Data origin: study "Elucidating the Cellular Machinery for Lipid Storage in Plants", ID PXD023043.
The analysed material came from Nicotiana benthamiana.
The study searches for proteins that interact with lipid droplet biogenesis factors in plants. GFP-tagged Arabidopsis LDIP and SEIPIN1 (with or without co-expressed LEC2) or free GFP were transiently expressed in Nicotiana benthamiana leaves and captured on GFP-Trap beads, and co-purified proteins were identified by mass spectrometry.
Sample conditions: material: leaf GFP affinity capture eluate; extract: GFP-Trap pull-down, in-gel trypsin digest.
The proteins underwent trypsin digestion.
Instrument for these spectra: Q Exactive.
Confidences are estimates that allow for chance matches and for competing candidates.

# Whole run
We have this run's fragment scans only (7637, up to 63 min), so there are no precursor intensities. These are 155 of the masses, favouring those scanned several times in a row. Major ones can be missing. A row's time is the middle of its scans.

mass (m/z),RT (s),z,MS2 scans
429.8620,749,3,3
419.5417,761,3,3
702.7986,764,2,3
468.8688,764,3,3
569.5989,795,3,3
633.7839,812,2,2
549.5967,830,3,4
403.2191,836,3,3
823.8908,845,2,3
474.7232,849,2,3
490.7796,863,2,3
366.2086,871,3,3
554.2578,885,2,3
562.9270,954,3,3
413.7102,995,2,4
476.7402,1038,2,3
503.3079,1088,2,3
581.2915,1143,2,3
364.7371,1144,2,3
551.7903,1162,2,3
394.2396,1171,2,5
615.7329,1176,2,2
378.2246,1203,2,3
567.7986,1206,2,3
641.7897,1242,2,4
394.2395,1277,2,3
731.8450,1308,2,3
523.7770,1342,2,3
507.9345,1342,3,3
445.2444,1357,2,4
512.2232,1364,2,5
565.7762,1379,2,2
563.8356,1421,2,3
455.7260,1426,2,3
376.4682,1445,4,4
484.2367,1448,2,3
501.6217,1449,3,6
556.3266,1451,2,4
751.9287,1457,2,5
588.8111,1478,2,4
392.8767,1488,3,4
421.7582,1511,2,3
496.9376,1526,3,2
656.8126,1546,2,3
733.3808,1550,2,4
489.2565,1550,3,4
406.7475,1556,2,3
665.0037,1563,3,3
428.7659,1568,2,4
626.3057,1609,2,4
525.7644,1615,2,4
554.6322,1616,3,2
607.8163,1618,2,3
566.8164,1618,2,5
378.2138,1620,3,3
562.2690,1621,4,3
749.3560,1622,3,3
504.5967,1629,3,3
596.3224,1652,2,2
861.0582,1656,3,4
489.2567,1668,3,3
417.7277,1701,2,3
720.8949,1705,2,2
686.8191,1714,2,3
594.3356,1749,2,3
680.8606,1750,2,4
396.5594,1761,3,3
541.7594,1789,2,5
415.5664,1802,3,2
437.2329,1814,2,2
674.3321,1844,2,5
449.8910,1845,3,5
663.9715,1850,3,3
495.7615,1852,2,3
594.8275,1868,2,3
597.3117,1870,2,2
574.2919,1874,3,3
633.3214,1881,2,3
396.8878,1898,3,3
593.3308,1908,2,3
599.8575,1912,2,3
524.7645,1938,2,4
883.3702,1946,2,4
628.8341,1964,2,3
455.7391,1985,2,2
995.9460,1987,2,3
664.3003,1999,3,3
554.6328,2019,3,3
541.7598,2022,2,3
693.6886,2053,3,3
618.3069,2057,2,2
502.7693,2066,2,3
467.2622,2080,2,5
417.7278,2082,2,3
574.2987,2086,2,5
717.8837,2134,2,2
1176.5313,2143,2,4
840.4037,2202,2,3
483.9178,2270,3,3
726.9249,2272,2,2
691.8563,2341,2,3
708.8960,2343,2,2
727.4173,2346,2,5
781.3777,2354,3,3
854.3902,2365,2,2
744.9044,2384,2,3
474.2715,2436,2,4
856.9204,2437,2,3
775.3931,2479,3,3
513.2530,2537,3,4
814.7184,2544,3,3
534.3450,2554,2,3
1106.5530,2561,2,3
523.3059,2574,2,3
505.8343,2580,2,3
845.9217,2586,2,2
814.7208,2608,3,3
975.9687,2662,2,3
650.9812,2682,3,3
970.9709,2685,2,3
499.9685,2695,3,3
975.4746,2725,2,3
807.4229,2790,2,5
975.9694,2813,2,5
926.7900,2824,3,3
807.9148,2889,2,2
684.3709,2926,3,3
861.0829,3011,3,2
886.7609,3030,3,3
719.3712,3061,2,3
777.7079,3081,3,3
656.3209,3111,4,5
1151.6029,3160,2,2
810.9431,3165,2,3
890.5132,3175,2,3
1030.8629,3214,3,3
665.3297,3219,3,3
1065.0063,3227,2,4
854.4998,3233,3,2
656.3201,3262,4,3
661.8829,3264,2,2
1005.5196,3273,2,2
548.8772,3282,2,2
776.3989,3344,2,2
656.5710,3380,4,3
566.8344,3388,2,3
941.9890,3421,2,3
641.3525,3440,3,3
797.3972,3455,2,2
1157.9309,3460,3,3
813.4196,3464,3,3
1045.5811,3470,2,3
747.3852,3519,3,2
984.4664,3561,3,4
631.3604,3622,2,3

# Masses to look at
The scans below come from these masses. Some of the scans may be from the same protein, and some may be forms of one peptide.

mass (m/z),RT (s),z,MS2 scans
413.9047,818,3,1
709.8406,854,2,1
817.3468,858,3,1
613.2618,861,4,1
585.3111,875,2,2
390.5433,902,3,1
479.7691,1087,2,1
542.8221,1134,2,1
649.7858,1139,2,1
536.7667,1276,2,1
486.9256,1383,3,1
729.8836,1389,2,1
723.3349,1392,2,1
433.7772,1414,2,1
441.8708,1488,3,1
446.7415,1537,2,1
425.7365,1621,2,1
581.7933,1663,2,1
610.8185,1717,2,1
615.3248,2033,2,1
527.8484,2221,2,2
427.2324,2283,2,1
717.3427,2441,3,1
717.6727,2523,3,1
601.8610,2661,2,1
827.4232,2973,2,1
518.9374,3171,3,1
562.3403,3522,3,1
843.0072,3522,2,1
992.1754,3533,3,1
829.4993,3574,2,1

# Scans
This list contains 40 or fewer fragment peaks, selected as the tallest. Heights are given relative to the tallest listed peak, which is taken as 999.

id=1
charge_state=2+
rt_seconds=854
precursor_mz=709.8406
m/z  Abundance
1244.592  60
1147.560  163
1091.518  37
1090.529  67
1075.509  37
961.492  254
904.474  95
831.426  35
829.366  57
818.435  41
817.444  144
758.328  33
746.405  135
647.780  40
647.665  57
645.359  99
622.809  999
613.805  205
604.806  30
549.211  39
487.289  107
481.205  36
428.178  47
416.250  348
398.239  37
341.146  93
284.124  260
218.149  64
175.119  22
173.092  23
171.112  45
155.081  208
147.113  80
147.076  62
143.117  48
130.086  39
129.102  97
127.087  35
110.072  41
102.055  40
Matched peaks: y1 +K (147.113); y2 +A (218.149); y4 +PT (416.250); y5 +A (487.289); y7 +SA (645.359); y8 +T (746.405); y9 +A (817.444); y10 +S (904.474); y11 +G (961.492); y12 +E (1090.529); y13 +G (1147.560); y14 2+ +P (622.809); y1-H2O (129.102); y1-NH3 (130.086); y4-H2O (398.239); y14-H2O 2+ (613.805); a2 (147.076); int. PG-CO (127.087); int. PG (155.081); int. AT (173.092); int. PGE (284.124); int. PGEG (341.146); int. PGEGS (428.178); Imm-E (102.055)
Assignment: SSPGEGSATSAAPTAK
Est. probability: 99%
From: Ubiquitin receptor RAD23 (LOC104238574, A0A1U7XWG4, Nicotiana sylvestris)

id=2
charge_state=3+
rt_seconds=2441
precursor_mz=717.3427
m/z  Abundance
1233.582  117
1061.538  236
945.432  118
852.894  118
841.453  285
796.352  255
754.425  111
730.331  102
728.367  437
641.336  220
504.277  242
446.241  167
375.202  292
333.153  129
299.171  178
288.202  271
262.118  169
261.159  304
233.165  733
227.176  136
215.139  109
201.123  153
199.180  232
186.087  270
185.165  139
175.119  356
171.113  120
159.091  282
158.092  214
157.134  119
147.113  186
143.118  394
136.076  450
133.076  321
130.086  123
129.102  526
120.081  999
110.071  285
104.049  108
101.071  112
Matched peaks: y1 +R (175.119); y2 +L (288.202); y4 +SE (504.277); y5 +H (641.336); y6 +S (728.367); y7 +L (841.453); y9 +GY (1061.538); y11 +GD (1233.582); y14 2+ +DEN (796.352); y15 2+ +I (852.894); y17 2+ +NA (945.432); b2 +LF (261.159); b3 +N (375.202); b4 +A (446.241); y1-NH3 (158.092); y13-NH3 2+ (730.331); a2 (233.165); int. NA (186.087); int. LS (201.123); int. FN (262.118); int. NAI (299.171); int. FNA (333.153); Imm-H (110.071); Imm-F (120.081); Imm-Y (136.076)
Assignment: LFNAIDENGDGYLSHSELR
Est. probability: 99%
From: Uncharacterized protein LOC104218248 (LOC104218248, A0A1U7VFZ6, Nicotiana sylvestris)

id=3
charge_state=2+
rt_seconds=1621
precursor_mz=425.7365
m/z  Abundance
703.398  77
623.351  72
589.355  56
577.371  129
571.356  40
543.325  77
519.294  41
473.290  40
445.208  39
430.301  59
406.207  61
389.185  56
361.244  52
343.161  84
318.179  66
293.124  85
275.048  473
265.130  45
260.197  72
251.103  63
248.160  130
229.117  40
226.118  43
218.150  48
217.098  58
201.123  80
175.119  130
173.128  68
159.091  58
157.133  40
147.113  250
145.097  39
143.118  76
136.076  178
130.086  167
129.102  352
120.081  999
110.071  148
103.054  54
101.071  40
Matched peaks: y1 +K (147.113); y2 +T (248.160); y3 +I (361.244); y5 +DL (589.355); y6 +N (703.398); y1-H2O (129.102); y1-NH3 (130.086); int. NDL (343.161); Imm-F (120.081)
Assignment: FNDLITK
Est. probability: 50%
Other contenders: FNDLLTK 50%
From: 6,7-dimethyl-8-ribityllumazine synthase (LOC104231785, A0A1U7WT94, Nicotiana sylvestris)

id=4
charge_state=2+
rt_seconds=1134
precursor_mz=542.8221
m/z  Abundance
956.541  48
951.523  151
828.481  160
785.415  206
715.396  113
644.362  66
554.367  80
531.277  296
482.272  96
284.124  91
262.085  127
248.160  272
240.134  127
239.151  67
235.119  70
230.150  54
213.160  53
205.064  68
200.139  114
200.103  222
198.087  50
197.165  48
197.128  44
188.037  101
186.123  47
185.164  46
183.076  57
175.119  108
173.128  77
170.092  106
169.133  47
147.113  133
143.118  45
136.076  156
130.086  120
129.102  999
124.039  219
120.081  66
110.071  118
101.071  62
Matched peaks: y1 +K (147.113); y2 +T (248.160); y5 +PAD (531.277); y6 +L (644.362); y7 +A (715.396); y8 +L (828.481); y9 +Q (956.541); b5 (554.367); y1-H2O (129.102); y1-NH3 (130.086); y2-H2O (230.150); b2-H2O (239.151); b2-NH3 (240.134); int. PAD (284.124); Imm-Q (101.071)
Assignment: KQLALPADTK
Est. probability: 99%
From: Acyl carrier protein (LOC104218654, A0A1U7VMB2, Nicotiana sylvestris)

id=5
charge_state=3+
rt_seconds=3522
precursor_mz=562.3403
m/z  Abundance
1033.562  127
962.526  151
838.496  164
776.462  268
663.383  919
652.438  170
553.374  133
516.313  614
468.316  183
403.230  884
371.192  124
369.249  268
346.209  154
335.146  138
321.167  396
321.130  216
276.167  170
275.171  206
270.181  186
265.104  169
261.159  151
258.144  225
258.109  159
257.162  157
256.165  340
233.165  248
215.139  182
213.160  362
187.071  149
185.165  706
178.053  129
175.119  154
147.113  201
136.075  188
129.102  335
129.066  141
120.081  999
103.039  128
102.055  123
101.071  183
Matched peaks: y1 +K (147.113); y2 +Q (275.171); y3 +A (346.209); y4 +G (403.230); y5 +I (516.313); y6 +F (663.383); y7 +L (776.462); y9 +DA (962.526); y10 +A (1033.562); b2 +LV (213.160); b3 +G (270.181); b4 +V (369.249); b5 +V (468.316); b7 +LA (652.438); b9 +AD (838.496); y1-H2O (129.102); y2-H2O (257.162); y2-NH3 (258.144); a2 (185.165); int. GA (129.066); int. AD (187.071); int. LF-CO (233.165); int. VGV (256.165); int. AAD (258.109); int. LF (261.159); int. LAAD (371.192); Imm-Q (101.071); Imm-F (120.081)
Assignment: LVGVVLAADALFIGAQK
Est. probability: 99%
From: Rhodanese-like domain-containing protein 11, chloroplastic isoform X1 (LOC104230545, A0A1U7WWJ6, Nicotiana sylvestris)

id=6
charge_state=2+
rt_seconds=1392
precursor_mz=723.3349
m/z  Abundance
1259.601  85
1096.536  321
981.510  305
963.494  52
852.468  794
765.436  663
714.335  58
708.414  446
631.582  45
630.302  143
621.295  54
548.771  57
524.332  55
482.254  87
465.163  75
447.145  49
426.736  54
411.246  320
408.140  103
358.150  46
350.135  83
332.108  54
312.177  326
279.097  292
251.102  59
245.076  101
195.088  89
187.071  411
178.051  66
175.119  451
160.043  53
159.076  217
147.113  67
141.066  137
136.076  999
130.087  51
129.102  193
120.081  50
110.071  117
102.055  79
Matched peaks: y1 +R (175.119); y2 +H (312.177); y3 +V (411.246); y4 +I (524.332); y6 +PS (708.414); y7 +G (765.436); y8 +S (852.468); y8 2+ (426.736); y9 +E (981.510); y10 +D (1096.536); y10 2+ (548.771); y11 +Y (1259.601); y11 2+ (630.302); b2 +GE (187.071); b3 +Y (350.135); b4 +D (465.163); y9-H2O (963.494); y9-H2O 2+ (482.254); y11-H2O 2+ (621.295); a2 (159.076); precursor-H2O 2+ (714.335); int. DE (245.076); int. YD-CO (251.102); int. YD (279.097); int. DES (332.108); int. EYD (408.140); Imm-E (102.055); Imm-H (110.071); Imm-Y (136.076)
Assignment: GEYDESGPSIVHR
Est. probability: 99%
From: Actin-7 (LOC104212710, A0A1U7V1U6, Nicotiana sylvestris)

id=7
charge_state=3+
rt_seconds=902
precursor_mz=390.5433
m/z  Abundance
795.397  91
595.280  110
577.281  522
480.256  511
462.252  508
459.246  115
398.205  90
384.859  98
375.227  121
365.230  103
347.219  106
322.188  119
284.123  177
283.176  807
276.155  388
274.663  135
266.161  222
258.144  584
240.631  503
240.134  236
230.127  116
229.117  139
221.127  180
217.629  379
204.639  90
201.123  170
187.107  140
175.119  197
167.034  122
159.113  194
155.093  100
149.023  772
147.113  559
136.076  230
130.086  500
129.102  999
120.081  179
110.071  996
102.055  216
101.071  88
Matched peaks: y1 +K (147.113); y2 +E (276.155); y3 +V (375.227); y4 +S (462.252); y5 +D (577.281); b2 +HK (266.161); b3 +V (365.230); b4 +D (480.256); b4 2+ (240.631); b7 +IDS (795.397); b7 2+ (398.205); y1-H2O (129.102); y1-NH3 (130.086); y2-H2O (258.144); b3-H2O (347.219); int. SV-CO (159.113); int. SV (187.107); int. DI-CO (201.123); int. DI (229.117); Imm-E (102.055); Imm-H (110.071)
Assignment: HKVDIDSVEK
Est. probability: 99%
From: T-complex protein 1 subunit epsilon (LOC104218922, A0A1U7VZL2, Nicotiana sylvestris)

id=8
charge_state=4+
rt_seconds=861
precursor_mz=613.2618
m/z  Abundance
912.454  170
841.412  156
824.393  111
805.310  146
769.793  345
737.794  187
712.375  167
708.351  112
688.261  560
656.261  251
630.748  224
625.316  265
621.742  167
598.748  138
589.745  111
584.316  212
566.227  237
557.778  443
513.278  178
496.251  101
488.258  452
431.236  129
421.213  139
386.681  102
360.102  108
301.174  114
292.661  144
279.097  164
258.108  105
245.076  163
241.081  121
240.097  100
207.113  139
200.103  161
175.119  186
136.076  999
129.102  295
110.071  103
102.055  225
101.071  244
Matched peaks: y1 +R (175.119); y4 +GAQ (431.236); y5 +G (488.258); y6 +H (625.316); y7 2+ +M[Oxidation] (386.681); y10 2+ +DED (566.227); y11 2+ +E (630.748); y12 2+ +D (688.261); y13 2+ +Y (769.793); y14 2+ +A (805.310); b4 (513.278); b5 +A (584.316); b5 2+ (292.661); b6 +Q (712.375); b7 +E (841.412); b7 2+ (421.213); b8 +A (912.454); y7-CH4SO (708.351); y11-CH4SO 2+ (598.748); y11-H2O 2+ (621.742); y12-CH4SO 2+ (656.261); y13-CH4SO 2+ (737.794); b4-NH3 (496.251); b7-NH3 (824.393); int. QA (200.103); int. QE-H2O (240.097); int. DE (245.076); int. QE (258.108); int. YD (279.097); int. DED (360.102); Imm-Q (101.071); Imm-E (102.055); Imm-H (110.071); Imm-Y (136.076)
Assignment: KQQQAQEAYDEDEDM[Oxidation]HGGAQR
Est. probability: 99%
From: MIP1.1a (MIP1, U5HUF9, Nicotiana benthamiana)

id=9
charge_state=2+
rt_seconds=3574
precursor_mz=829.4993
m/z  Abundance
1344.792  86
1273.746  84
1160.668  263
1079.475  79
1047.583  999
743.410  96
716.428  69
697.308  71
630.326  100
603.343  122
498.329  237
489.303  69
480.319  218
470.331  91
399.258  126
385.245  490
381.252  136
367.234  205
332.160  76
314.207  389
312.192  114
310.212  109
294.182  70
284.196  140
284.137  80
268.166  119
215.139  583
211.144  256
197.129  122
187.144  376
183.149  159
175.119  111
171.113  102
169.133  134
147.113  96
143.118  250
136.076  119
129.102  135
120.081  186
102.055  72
Matched peaks: y1 +K (147.113); y5 (489.303); y6 +N (603.343); y7 +L (716.428); y10 +PAY (1047.583); y11 +L (1160.668); y12 +I (1273.746); y13 +A (1344.792); b2 +TL (215.139); b3 +V (314.207); b4 +A (385.245); b5 +I (498.329); y1-H2O (129.102); b2-H2O (197.129); b4-H2O (367.234); b5-H2O (480.319); a2 (187.144); a5 (470.331); int. VA-CO (143.118); int. VA (171.113); int. LP-CO (183.149); int. LP (211.144); int. LVA (284.196); int. PAY (332.160); int. PAYLNA (630.326); Imm-Y (136.076)
Assignment: TLVAILPAYLNALTGK
Est. probability: 99%
From: Protein translocase subunit SecA (LOC107827375, A0A1S4D963, Nicotiana tabacum)

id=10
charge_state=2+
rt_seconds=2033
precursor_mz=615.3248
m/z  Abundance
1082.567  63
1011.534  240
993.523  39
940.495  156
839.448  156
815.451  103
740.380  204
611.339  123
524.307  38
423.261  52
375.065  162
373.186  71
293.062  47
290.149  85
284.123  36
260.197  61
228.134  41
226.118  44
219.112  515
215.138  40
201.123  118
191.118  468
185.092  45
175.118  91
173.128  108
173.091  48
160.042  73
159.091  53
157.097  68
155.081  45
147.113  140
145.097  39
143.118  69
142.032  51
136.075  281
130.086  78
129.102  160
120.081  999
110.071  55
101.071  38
Matched peaks: y1 +K (147.113); y2 +L (260.197); y3 +Y (423.261); y4 +T (524.307); y5 +S (611.339); y6 +E (740.380); y7 +V (839.448); y8 +T (940.495); y9 +A (1011.534); y10 +A (1082.567); b2 +FA (219.112); b3 +A (290.149); y1-H2O (129.102); y1-NH3 (130.086); y9-H2O (993.523); b4-H2O (373.186); a2 (191.118); int. AT-CO (145.097); int. AT-H2O (155.081); int. AT (173.091); int. TV-CO (173.128); int. TV (201.123); Imm-F (120.081); Imm-Y (136.075)
Assignment: FAATVESTYLK
Est. probability: 99%
From: Serine/threonine-protein phosphatase 2A 65 kDa regulatory subunit A beta isoform (LOC104217882, A0A1U7VVT0, Nicotiana sylvestris)

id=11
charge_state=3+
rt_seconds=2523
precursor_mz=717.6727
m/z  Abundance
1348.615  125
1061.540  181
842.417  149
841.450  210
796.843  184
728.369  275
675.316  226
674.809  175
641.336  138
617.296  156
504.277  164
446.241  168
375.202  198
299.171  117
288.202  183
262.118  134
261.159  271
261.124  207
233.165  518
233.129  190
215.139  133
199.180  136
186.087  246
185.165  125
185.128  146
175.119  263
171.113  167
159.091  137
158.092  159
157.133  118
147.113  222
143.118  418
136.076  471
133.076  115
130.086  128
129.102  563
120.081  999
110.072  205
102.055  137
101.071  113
Relative to scan 2, the neutral mass is about 0.99 Da heavier. The peaks in common include scan 2's b4, y1, y2, y4, y5, y6, y7 and y9. Shifted by that mass, divided by the ion's charge: that scan's y14 2+ to 796.843.
Matched peaks: y1 +R (175.119); y2 +L (288.202); y4 +SE (504.277); y5 +H (641.336); y6 +S (728.369); y7 +L (841.450); y9 +GY (1061.540); y11 2+ +GD (617.296); y12 +N[Deamidated] (1348.615); y12 2+ (674.809); y14 2+ +DE (796.843); b2 +LF (261.159); b3 +N (375.202); b4 +A (446.241); y1-NH3 (158.092); a2 (233.165); int. AI-CO (157.133); int. AI (185.128); int. NA (186.087); int. FN (262.118); int. NAI (299.171); Imm-E (102.055); Imm-H (110.072); Imm-F (120.081); Imm-Y (136.076); y12 2+ isotope (675.316)
Assignment: LFNAIDEN[Deamidated]GDGYLSHSELR
Est. probability: 99%
From: Uncharacterized protein LOC104218248 (LOC104218248, A0A1U7VFZ6, Nicotiana sylvestris)

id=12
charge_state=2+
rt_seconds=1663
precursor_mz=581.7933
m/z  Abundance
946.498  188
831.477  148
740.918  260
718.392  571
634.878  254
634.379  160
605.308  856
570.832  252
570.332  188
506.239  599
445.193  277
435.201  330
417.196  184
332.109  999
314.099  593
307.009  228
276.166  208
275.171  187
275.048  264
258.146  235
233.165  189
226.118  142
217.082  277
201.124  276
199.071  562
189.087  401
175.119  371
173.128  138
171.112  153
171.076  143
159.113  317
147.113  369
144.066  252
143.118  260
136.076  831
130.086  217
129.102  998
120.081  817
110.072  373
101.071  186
Matched peaks: y1 +K (147.113); y2 +Q (275.171); y3 +C[Carbamidomethyl] (435.201); y4 +A (506.239); y5 +V (605.308); y6 +I (718.392); y7 +L (831.477); y8 +D (946.498); b2 +DT (217.082); b3 +D (332.109); b4 +L (445.193); y1-H2O (129.102); y1-NH3 (130.086); y2-NH3 (258.146); b2-H2O (199.071); b3-H2O (314.099); a2 (189.087); a4 (417.196); int. VA-CO (143.118); int. VA (171.112); Imm-Q (101.071)
Assignment: DTDLIVAC[Carbamidomethyl]QK
Est. probability: 99%
From: Rhodanese-like domain-containing protein 11, chloroplastic isoform X1 (LOC104230545, A0A1U7WWJ6, Nicotiana sylvestris)

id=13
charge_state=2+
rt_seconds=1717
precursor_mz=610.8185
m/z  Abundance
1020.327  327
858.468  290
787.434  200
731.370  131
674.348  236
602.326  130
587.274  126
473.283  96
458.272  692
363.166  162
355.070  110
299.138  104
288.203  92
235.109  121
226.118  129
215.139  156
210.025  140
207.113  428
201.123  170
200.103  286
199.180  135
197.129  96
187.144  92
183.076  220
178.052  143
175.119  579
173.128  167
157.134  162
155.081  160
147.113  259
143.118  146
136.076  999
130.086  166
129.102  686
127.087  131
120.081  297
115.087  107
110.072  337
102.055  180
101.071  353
Matched peaks: y1 +R (175.119); y4 +PVS (458.272); y6 +TD (674.348); y7 +L (787.434); y8 +A (858.468); b2 +AY (235.109); b3 +Q (363.166); a2 (207.113); Imm-Q (101.071); Imm-Y (136.076)
Assignment: AYQALTDPVSR
Est. probability: 99%
From: DnaJ protein ERDJ2A-like (LOC104225645, A0A1U7W6Y7, Nicotiana sylvestris)

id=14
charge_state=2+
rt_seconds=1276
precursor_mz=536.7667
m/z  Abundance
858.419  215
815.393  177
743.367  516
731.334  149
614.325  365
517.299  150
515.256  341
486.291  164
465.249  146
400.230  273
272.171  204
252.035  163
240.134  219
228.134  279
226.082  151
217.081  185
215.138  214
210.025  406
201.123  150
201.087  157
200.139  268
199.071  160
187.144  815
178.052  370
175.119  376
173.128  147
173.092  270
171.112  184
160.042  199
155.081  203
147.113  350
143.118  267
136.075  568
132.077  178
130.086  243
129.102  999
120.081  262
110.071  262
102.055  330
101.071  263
Matched peaks: y1 +R (175.119); y2 +P (272.171); y3 +Q (400.230); y4 +D (515.256); y5 +V (614.325); y6 +E (743.367); b2 +ES (217.081); b2-H2O (199.071); a1 (102.055); Imm-Q (101.071)
Assignment: ESIEVDQPR
Est. probability: 99%
From: Uncharacterized protein LOC107826073 (LOC107826073, A0AC58SMP5, Nicotiana tabacum)

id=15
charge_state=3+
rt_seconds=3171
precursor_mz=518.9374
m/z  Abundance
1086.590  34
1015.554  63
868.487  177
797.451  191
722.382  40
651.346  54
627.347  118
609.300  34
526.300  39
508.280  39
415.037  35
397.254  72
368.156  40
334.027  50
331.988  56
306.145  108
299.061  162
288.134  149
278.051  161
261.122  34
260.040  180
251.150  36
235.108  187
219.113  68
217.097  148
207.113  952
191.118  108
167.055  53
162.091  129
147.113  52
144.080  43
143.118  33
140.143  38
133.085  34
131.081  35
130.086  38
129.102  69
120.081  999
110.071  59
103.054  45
Matched peaks: y1 +K (147.113); y3 +HI (397.254); y4 +E (526.300); y5 +T (627.347); y7 +GL (797.451); y8 +A (868.487); y9 +F (1015.554); y9 2+ (508.280); y10 +A (1086.590); b2 +SF (235.108); y1-H2O (129.102); y1-NH3 (130.086); b2-H2O (217.097); a2 (207.113); int. AF-CO (191.118); int. AF (219.113); int. HI (251.150); int. FSA-H2O (288.134); int. FSA (306.145); int. TEH (368.156); Imm-H (110.071); Imm-F (120.081)
Assignment: SFFSAFAGLTEHIK
Est. probability: 99%
From: 26S proteasome regulatory subunit RPN7 (LOC104230588, A0A1U7WT12, Nicotiana sylvestris)

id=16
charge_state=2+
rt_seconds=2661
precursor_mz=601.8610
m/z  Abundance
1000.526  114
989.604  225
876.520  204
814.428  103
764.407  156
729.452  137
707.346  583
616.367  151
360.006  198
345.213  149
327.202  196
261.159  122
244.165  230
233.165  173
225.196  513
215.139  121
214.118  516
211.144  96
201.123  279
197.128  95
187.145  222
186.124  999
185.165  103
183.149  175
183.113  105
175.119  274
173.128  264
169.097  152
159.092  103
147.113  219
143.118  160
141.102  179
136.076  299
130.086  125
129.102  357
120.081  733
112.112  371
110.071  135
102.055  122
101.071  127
Matched peaks: y1 +K (147.113); y2 +P (244.165); y3 +T (345.213); y6 +ATV (616.367); y7 +L (729.452); y8 +F (876.520); y9 +L (989.604); b2 +NV (214.118); b3 +L (327.202); y1-H2O (129.102); y1-NH3 (130.086); a2 (186.124); int. TV-CO (173.128); int. TV-H2O (183.113); int. TV (201.123); int. LF-CO (233.165); int. LF (261.159); Imm-F (120.081)
Assignment: NVLFLATVTPK
Est. probability: 99%
From: Uncharacterized protein LOC107826073 (LOC107826073, A0AC58SMP5, Nicotiana tabacum)

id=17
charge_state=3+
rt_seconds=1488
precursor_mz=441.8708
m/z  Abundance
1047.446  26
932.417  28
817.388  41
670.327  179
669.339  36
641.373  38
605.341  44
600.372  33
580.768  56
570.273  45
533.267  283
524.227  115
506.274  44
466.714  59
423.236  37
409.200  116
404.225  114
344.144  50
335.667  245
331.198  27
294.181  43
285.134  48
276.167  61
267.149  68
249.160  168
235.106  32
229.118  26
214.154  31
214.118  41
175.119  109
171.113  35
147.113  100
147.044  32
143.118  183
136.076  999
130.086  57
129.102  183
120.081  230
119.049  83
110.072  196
Matched peaks: y1 +R (175.119); y2 +T (276.167); y3 +Q (404.225); y4 +E (533.267); y5 +H (670.327); y5 2+ (335.667); y6 +F (817.388); y6 2+ (409.200); y7 +D (932.417); y7 2+ (466.714); y8 +D (1047.446); y8 2+ (524.227); y9 2+ +L (580.768); a2 (249.160); int. LD (229.118); int. FH (285.134); int. LDD (344.144); Imm-H (110.072); Imm-F (120.081); Imm-Y (136.076)
Assignment: YLDDFHEQTR
Est. probability: 99%
From: Uncharacterized protein LOC104218248 (LOC104218248, A0A1U7VFZ6, Nicotiana sylvestris)

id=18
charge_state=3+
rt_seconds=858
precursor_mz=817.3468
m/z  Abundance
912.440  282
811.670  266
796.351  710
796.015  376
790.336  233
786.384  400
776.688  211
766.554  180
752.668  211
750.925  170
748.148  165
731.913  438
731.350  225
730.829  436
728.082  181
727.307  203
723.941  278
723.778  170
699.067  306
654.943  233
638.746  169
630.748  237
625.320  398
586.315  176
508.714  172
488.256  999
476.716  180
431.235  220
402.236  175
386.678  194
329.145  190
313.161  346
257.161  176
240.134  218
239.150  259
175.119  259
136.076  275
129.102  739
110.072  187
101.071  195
The same neutral mass as scan 8, in a different charge state and at about the same time. Recurring here: scan 8's b8, y1, y4, y5, y6, y7 2+ and y11 2+.
Matched peaks: y1 +R (175.119); y4 +GAQ (431.235); y5 +G (488.256); y6 +H (625.320); y6 2+ (313.161); y7 2+ +M[Oxidation] (386.678); y9 2+ +ED (508.714); y11 2+ +ED (630.748); b2 +KQ (257.161); b8 (912.440); y9-CH4SO 2+ (476.716); b2-H2O (239.150); b2-NH3 (240.134); precursor-CH4SO 3+ (796.015); precursor-NH3 3+ (811.670); int. AQE (329.145); Imm-Q (101.071); Imm-H (110.072); Imm-Y (136.076); precursor-CH4SO 3+ isotope (796.351)
Assignment: KQQQAQEAYDEDEDM[Oxidation]HGGAQR
Est. probability: 90%
From: MIP1.1a (MIP1, U5HUF9, Nicotiana benthamiana)

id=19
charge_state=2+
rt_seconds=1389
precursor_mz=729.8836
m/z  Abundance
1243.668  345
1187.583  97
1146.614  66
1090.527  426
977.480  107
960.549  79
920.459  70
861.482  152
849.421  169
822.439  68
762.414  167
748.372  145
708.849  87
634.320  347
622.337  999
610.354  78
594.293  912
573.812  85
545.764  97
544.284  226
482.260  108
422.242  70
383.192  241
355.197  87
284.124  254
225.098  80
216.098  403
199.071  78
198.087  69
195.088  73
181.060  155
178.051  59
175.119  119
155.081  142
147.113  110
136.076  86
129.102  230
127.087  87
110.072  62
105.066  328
Matched peaks: y1 +K (147.113); y3 +QF (422.242); y5 +PD (634.320); y6 +K (762.414); y7 +V (861.482); y8 +V (960.549); y10 +GE (1146.614); y10 2+ (573.812); y11 +P (1243.668); y11 2+ (622.337); b2 +SQ (216.098); y1-H2O (129.102); b2-H2O (198.087); b2-NH3 (199.071); int. PGE (284.124); int. PGEV (383.192); int. PGEVV (482.260); int. PGEVVK (610.354)
Assignment: SQPGEVVKPDQFK
Est. probability: 99%
From: MIP1.1a (MIP1, U5HUF9, Nicotiana benthamiana)

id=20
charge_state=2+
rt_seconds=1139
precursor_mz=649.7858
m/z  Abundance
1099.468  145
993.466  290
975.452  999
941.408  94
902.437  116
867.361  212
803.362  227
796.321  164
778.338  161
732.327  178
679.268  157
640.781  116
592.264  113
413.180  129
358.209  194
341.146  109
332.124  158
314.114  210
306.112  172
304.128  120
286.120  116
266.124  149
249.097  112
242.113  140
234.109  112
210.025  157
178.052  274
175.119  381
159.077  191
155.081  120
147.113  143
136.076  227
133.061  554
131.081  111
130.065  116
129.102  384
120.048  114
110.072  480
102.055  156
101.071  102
Matched peaks: y1 +K (147.113); y6 (679.268); y7 +V (778.338); y8 +Y (941.408); y10 +SA (1099.468); y1-H2O (129.102); b4-NH3 (341.146); a1 (101.071); precursor-H2O 2+ (640.781); Imm-E (102.055); Imm-Y (136.076)
Assignment: QASAYVC[Carbamidomethyl]DAGEK
Est. probability: 90%
From: Zeta-carotene desaturase (LOC104239912, A0A1U7XTJ9, Nicotiana sylvestris)

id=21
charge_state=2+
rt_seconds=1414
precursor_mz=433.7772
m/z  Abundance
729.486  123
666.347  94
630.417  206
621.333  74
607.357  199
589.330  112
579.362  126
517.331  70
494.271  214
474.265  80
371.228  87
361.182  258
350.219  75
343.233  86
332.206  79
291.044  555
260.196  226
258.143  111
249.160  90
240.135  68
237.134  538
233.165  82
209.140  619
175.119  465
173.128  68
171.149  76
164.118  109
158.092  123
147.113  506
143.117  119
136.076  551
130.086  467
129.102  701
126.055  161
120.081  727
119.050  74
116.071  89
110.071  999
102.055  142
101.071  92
Matched peaks: y1 +K (147.113); y2 +L (260.196); y5 +SGI (517.331); y6 +I (630.417); y7 +V (729.486); b2 +HV (237.134); b3 +I (350.219); b5 +SG (494.271); b6 +I (607.357); y1-H2O (129.102); y1-NH3 (130.086); b3-H2O (332.206); a2 (209.140); a6 (579.362); int. ISG-H2O (240.135); int. ISG (258.143); int. ISGI (371.228); Imm-H (110.071)
Assignment: HVISGILK
Est. probability: 99%
From: Uncharacterized protein LOC104218248 (LOC104218248, A0A1U7VFZ6, Nicotiana sylvestris)

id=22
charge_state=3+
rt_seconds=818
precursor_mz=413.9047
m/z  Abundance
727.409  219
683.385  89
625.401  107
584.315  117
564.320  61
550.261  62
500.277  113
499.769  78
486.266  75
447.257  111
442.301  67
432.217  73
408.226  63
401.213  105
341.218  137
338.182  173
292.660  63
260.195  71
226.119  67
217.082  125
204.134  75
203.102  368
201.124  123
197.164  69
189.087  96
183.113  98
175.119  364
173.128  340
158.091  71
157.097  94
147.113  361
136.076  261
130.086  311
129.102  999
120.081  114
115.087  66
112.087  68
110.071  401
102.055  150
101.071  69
Matched peaks: y1 +K (147.113); y4 +TQA (447.257); y5 +H (584.315); y5 2+ (292.660); y6 +V (683.385); y9 2+ +SEV (499.769); y1-H2O (129.102); y1-NH3 (130.086); y2-NH3 (201.124); int. VHT (338.182); Imm-Q (101.071); Imm-E (102.055); Imm-H (110.071)
Assignment: KLSEVVHTQAK
Est. probability: 90%
From: Uncharacterized protein LOC107826073 (LOC107826073, A0AC58SMP5, Nicotiana tabacum)

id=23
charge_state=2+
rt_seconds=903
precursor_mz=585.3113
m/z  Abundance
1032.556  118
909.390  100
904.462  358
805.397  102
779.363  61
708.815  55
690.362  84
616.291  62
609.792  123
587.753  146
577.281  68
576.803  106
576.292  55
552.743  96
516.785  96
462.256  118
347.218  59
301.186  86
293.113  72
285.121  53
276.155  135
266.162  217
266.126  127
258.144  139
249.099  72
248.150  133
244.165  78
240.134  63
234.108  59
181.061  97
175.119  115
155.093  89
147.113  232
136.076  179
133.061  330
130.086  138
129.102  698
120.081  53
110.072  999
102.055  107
The same neutral mass as scan 7, in a different charge state and at about the same time. Shared peaks include scan 7's b2, y1, y2, y4 and y5.
Matched peaks: y1 +K (147.113); y2 +E (276.155); y4 +SV (462.256); y5 +D (577.281); y6 +I (690.362); y7 +D (805.397); y8 +V (904.462); y9 +K (1032.556); y9 2+ (516.785); b2 +HK (266.162); y1-H2O (129.102); y1-NH3 (130.086); y2-H2O (258.144); b2-H2O (248.150); b3-H2O (347.218); precursor-NH3 2+ (576.803); Imm-E (102.055); Imm-H (110.072)
Assignment: HKVDIDSVEK
Est. probability: 99%
From: T-complex protein 1 subunit epsilon (LOC104218922, A0A1U7VZL2, Nicotiana sylvestris)

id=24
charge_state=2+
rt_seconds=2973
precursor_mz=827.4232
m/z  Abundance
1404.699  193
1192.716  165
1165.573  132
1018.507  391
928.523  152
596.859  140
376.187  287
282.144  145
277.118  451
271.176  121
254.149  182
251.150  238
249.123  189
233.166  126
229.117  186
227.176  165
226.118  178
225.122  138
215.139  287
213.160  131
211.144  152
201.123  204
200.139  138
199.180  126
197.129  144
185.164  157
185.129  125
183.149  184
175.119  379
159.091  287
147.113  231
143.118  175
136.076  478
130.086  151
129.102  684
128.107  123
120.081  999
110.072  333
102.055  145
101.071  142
Matched peaks: y1 +K (147.113); y9 (1018.507); y10 +F (1165.573); b2 +FE (277.118); b3 +V (376.187); y1-H2O (129.102); y1-NH3 (130.086); a2 (249.123); Imm-Q (101.071); Imm-E (102.055); Imm-F (120.081)
Assignment: FEVLFPTSLTEDQK
Est. probability: 90%
From: DnaJ protein ERDJ3B (LOC104217738, A0A1U7VE70, Nicotiana sylvestris)

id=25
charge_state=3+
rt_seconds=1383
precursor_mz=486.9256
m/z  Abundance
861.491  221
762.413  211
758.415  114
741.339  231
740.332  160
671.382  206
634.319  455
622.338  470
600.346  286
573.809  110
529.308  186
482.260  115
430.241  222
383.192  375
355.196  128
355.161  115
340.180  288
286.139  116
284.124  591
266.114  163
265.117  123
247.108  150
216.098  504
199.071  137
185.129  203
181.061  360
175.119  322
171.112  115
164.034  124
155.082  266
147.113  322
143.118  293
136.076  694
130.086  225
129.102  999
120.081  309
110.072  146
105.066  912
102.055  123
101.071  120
Same neutral mass as scan 19, in a different charge state and at about the same time. Recurring here: scan 19's b2, y1, y5, y6, y10 2+ and y11 2+.
Matched peaks: y1 +K (147.113); y5 (634.319); y6 +K (762.413); y10 2+ (573.809); y11 2+ +P (622.338); b2 +SQ (216.098); y1-H2O (129.102); y1-NH3 (130.086); b2-NH3 (199.071); int. PGE-H2O (266.114); int. PGE (284.124); int. GEV (286.139); int. PGEV (383.192); int. PGEVV (482.260); Imm-Q (101.071); Imm-E (102.055); Imm-F (120.081)
Assignment: SQPGEVVKPDQFK
Est. probability: 99%
From: MIP1.1a (MIP1, U5HUF9, Nicotiana benthamiana)

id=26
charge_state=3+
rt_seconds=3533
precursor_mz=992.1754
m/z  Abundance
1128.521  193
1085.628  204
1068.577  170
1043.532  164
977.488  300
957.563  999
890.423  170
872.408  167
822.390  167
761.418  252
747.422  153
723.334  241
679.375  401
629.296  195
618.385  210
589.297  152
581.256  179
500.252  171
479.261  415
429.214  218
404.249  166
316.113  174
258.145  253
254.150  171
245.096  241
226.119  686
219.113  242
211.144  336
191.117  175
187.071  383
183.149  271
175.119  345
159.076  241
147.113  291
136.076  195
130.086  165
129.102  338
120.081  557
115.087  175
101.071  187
Matched peaks: y1 +K (147.113); y4 +SAV (404.249); y6 +TL (618.385); y7 +E (747.422); y9 +PI (957.563); y10 +Q (1085.628); b2 +AF (219.113); b6 (589.297); b9 +DSV (890.423); y1-H2O (129.102); y1-NH3 (130.086); b9-H2O (872.408); a2 (191.117); int. SGL (258.145); int. PM[Oxidation]AL (429.214); int. PM[Oxidation]ALA (500.252); int. PM[Oxidation]ALAE (629.296); Imm-Q (101.071); Imm-F (120.081)
Assignment: AFADALDSVPM[Oxidation]ALAENSGLQPIETLSAVK
Est. probability: 90%
From: T-complex protein 1 subunit epsilon (LOC104218922, A0A1U7VZL2, Nicotiana sylvestris)

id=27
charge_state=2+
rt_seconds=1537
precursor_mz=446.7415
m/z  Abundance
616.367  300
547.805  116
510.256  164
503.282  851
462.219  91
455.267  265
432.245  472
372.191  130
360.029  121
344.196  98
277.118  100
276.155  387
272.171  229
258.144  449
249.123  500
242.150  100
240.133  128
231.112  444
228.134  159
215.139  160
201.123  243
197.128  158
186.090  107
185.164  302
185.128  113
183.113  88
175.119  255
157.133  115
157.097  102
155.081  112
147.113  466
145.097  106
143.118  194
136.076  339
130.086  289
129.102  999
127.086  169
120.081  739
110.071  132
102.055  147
Matched peaks: y1 +K (147.113); y2 +E (276.155); y4 +GV (432.245); y5 +A (503.282); y6 +I (616.367); b2 +EF (277.118); y1-H2O (129.102); y1-NH3 (130.086); y2-H2O (258.144); b3-H2O (372.191); a1 (102.055); a2 (249.123); int. GV (157.097); int. IA-CO (157.133); int. IA (185.128); int. AGV (228.134); int. IAG (242.150); Imm-F (120.081)
Assignment: EFIAGVEK
Est. probability: 99%
From: Uncharacterized protein LOC104218248 (LOC104218248, A0A1U7VFZ6, Nicotiana sylvestris)

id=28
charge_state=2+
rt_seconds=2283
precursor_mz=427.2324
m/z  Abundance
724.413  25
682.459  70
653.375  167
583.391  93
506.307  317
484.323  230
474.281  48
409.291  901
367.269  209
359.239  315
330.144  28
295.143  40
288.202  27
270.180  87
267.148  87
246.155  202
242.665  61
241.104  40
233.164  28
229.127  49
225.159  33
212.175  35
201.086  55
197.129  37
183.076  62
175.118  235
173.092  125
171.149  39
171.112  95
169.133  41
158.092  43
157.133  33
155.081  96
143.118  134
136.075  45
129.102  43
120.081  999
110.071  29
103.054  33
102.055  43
Matched peaks: y1 +R (175.118); y2 +A (246.155); y3 +L (359.239); y4 +F (506.307); y5 +F (653.375); y6 +A (724.413); b2 +EA (201.086); y1-NH3 (158.092); y2-NH3 (229.127); b2-H2O (183.076); b3-H2O (330.144); a1 (102.055); a2 (173.092); int. FF-CO (267.148); int. FF (295.143); Imm-F (120.081)
Assignment: EAFFLAR
Est. probability: 99%
From: Acetolactate synthase 1, chloroplastic (ALS SURA, P09342, Nicotiana tabacum) (or a close relative)
Likely co-fragmented peptide: GLVVPVLR [z=2] - b2 (171.112); b3 (270.180); y2 (288.202); y4 (484.323); y5 (583.391); y6 (682.459)

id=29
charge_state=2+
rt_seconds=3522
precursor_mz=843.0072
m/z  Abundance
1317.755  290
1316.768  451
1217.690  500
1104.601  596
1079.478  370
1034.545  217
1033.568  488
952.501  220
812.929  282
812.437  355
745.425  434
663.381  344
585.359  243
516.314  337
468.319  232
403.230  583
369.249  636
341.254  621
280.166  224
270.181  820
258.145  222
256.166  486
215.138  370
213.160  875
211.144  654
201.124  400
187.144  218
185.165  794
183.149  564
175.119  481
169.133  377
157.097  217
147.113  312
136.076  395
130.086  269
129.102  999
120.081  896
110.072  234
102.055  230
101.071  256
The same neutral mass as scan 5, in a different charge state and at about the same time. The peaks in common include that scan's b3, b4, b5, y1, y4, y5, y6 and y10.
Matched peaks: y1 +K (147.113); y4 +GAQ (403.230); y5 +I (516.314); y6 +F (663.381); y10 (1033.568); y11 +A (1104.601); y12 +L (1217.690); y13 +V (1316.768); b2 +LV (213.160); b3 +G (270.181); b4 +V (369.249); b5 +V (468.319); y1-H2O (129.102); y1-NH3 (130.086); y2-NH3 (258.145); a2 (185.165); a4 (341.254); int. VG (157.097); int. VGV (256.166); Imm-Q (101.071); Imm-F (120.081)
Assignment: LVGVVLAADALFIGAQK
Est. probability: 99%
From: Rhodanese-like domain-containing protein 11, chloroplastic isoform X1 (LOC104230545, A0A1U7WWJ6, Nicotiana sylvestris)

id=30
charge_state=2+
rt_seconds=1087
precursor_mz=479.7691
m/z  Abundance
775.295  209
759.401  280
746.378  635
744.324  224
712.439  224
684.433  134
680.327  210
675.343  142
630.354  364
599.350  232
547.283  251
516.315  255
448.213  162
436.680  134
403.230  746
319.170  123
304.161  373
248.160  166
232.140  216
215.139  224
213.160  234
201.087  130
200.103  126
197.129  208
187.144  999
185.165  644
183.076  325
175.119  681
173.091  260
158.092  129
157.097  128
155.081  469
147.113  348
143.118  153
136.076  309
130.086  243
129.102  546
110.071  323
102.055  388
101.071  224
Matched peaks: y1 +R (175.119); y2 +G (232.140); y3 +S (319.170); y4 +E (448.213); y5 +V (547.283); y6 +Q (675.343); y7 +A (746.378); b2 +LV (213.160); y1-NH3 (158.092); a2 (185.165); Imm-Q (101.071); Imm-E (102.055)
Assignment: LVAQVESGR
Est. probability: 99%
From: Methyltransferase (LOC104231190, A0A1U7X7I6, Nicotiana sylvestris)

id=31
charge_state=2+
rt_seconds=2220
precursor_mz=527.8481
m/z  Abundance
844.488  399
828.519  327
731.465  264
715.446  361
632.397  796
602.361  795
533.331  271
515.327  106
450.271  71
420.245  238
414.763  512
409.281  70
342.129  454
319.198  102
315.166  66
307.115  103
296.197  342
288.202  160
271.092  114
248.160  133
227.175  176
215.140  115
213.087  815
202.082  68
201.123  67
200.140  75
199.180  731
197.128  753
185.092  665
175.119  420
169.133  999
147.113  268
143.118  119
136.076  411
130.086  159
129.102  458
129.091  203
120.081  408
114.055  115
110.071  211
Matched peaks: y1 +K (147.113); y2 +T (248.160); y3 +A (319.198); y4 +T (420.245); y5 +I (533.331); y6 +V (632.397); y7 +V (731.465); y8 +P (828.519); y8 2+ (414.763); b2 +LL (227.175); y1-H2O (129.102); y1-NH3 (130.086); a2 (199.180); int. PVV (296.197); int. LPVV (409.281)
Assignment: LLPVVITATK
Est. probability: 99%
From: Serine/threonine-protein phosphatase 2A 65 kDa regulatory subunit A beta isoform (LOC104217882, A0A1U7VVT0, Nicotiana sylvestris)

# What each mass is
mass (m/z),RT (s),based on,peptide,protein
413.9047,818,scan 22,KLSEVVHTQAK,Uncharacterized protein LOC107826073 (A0AC58SMP5)
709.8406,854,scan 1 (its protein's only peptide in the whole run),SSPGEGSATSAAPTAK,Ubiquitin receptor RAD23 (A0A1U7XWG4) (rests on one peptide)
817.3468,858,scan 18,KQQQAQEAYDEDEDM[Oxidation]HGGAQR,MIP1
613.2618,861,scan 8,KQQQAQEAYDEDEDM[Oxidation]HGGAQR,MIP1
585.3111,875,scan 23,HKVDIDSVEK,T-complex protein 1 subunit epsilon (A0A1U7VZL2)
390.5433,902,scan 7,HKVDIDSVEK,T-complex protein 1 subunit epsilon (A0A1U7VZL2)
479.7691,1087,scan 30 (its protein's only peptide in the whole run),LVAQVESGR,Methyltransferase (A0A1U7X7I6) (rests on one peptide)
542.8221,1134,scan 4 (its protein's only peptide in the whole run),KQLALPADTK,Acyl carrier protein (A0A1U7VMB2) (rests on one peptide)
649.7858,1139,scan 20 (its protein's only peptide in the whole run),QASAYVC[Carbamidomethyl]DAGEK,Zeta-carotene desaturase (A0A1U7XTJ9) (rests on one peptide)
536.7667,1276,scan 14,ESIEVDQPR,Uncharacterized protein LOC107826073 (A0AC58SMP5)
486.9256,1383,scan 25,SQPGEVVKPDQFK,MIP1
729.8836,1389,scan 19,SQPGEVVKPDQFK,MIP1
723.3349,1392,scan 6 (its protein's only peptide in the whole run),GEYDESGPSIVHR,Actin-7 (A0A1U7V1U6) (rests on one peptide)
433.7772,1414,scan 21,HVISGILK,Uncharacterized protein LOC104218248 (A0A1U7VFZ6)
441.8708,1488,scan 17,YLDDFHEQTR,Uncharacterized protein LOC104218248 (A0A1U7VFZ6)
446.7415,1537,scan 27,EFIAGVEK,Uncharacterized protein LOC104218248 (A0A1U7VFZ6)
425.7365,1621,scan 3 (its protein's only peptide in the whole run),FNDLITK (I or L uncertain),"6,7-dimethyl-8-ribityllumazine synthase (A0A1U7WT94) (rests on one peptide)"
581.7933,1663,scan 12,DTDLIVAC[Carbamidomethyl]QK,"Rhodanese-like domain-containing protein 11, chloroplastic isoform X1 (A0A1U7WWJ6)"
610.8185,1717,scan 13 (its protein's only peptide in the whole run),AYQALTDPVSR,DnaJ protein ERDJ2A-like (A0A1U7W6Y7) (rests on one peptide)
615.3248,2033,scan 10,FAATVESTYLK,Serine/threonine-protein phosphatase 2A 65 kDa regulatory subunit A beta isoform (A0A1U7VVT0)
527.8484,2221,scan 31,LLPVVITATK,Serine/threonine-protein phosphatase 2A 65 kDa regulatory subunit A beta isoform (A0A1U7VVT0)
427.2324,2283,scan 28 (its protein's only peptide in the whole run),EAFFLAR,ALS SURA (or a close relative) (rests on one peptide)
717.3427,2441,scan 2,LFNAIDENGDGYLSHSELR,Uncharacterized protein LOC104218248 (A0A1U7VFZ6)
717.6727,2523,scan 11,LFNAIDEN[Deamidated]GDGYLSHSELR,Uncharacterized protein LOC104218248 (A0A1U7VFZ6)
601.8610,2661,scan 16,NVLFLATVTPK,Uncharacterized protein LOC107826073 (A0AC58SMP5)
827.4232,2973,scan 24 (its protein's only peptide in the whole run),FEVLFPTSLTEDQK,DnaJ protein ERDJ3B (A0A1U7VE70) (rests on one peptide)
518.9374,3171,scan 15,SFFSAFAGLTEHIK,26S proteasome regulatory subunit RPN7 (A0A1U7WT12)
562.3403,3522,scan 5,LVGVVLAADALFIGAQK,"Rhodanese-like domain-containing protein 11, chloroplastic isoform X1 (A0A1U7WWJ6)"
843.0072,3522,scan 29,LVGVVLAADALFIGAQK,"Rhodanese-like domain-containing protein 11, chloroplastic isoform X1 (A0A1U7WWJ6)"
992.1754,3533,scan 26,AFADALDSVPM[Oxidation]ALAENSGLQPIETLSAVK,T-complex protein 1 subunit epsilon (A0A1U7VZL2)
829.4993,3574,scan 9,TLVAILPAYLNALTGK,Protein translocase subunit SecA (A0A1S4D963)

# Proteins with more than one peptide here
- Scans 2, 11, 17, 21 and 27: 4 peptides of Uncharacterized protein LOC104218248 (LOC104218248, A0A1U7VFZ6, Nicotiana sylvestris). These scans cover residues 268-275, 300-318, 356-363 and 385-394 of its 574 residues.
- Scans 5, 12 and 29: 2 peptides of Rhodanese-like domain-containing protein 11, chloroplastic isoform X1 (LOC104230545, A0A1U7WWJ6, Nicotiana sylvestris). These scans cover residues 172-181 and 260-276 of its 287 residues.
- Scans 7, 23 and 26: 2 peptides of T-complex protein 1 subunit epsilon (LOC104218922, A0A1U7VZL2, Nicotiana sylvestris). These scans cover residues 260-269 and 446-474 of its 535 residues.
- Scans 8, 18, 19 and 25: 2 peptides of MIP1.1a (MIP1, U5HUF9, Nicotiana benthamiana). These scans cover residues 306-318 and 394-414 of its 420 residues.
- Scans 10 and 31: 2 peptides of Serine/threonine-protein phosphatase 2A 65 kDa regulatory subunit A beta isoform (LOC104217882, A0A1U7VVT0, Nicotiana sylvestris). These scans cover residues 190-200 and 515-524 of its 587 residues.
- Scans 14, 16 and 22: 3 peptides of Uncharacterized protein LOC107826073 (LOC107826073, A0AC58SMP5, Nicotiana tabacum). These scans cover residues 357-365, 685-695 and 709-719 of its 982 residues.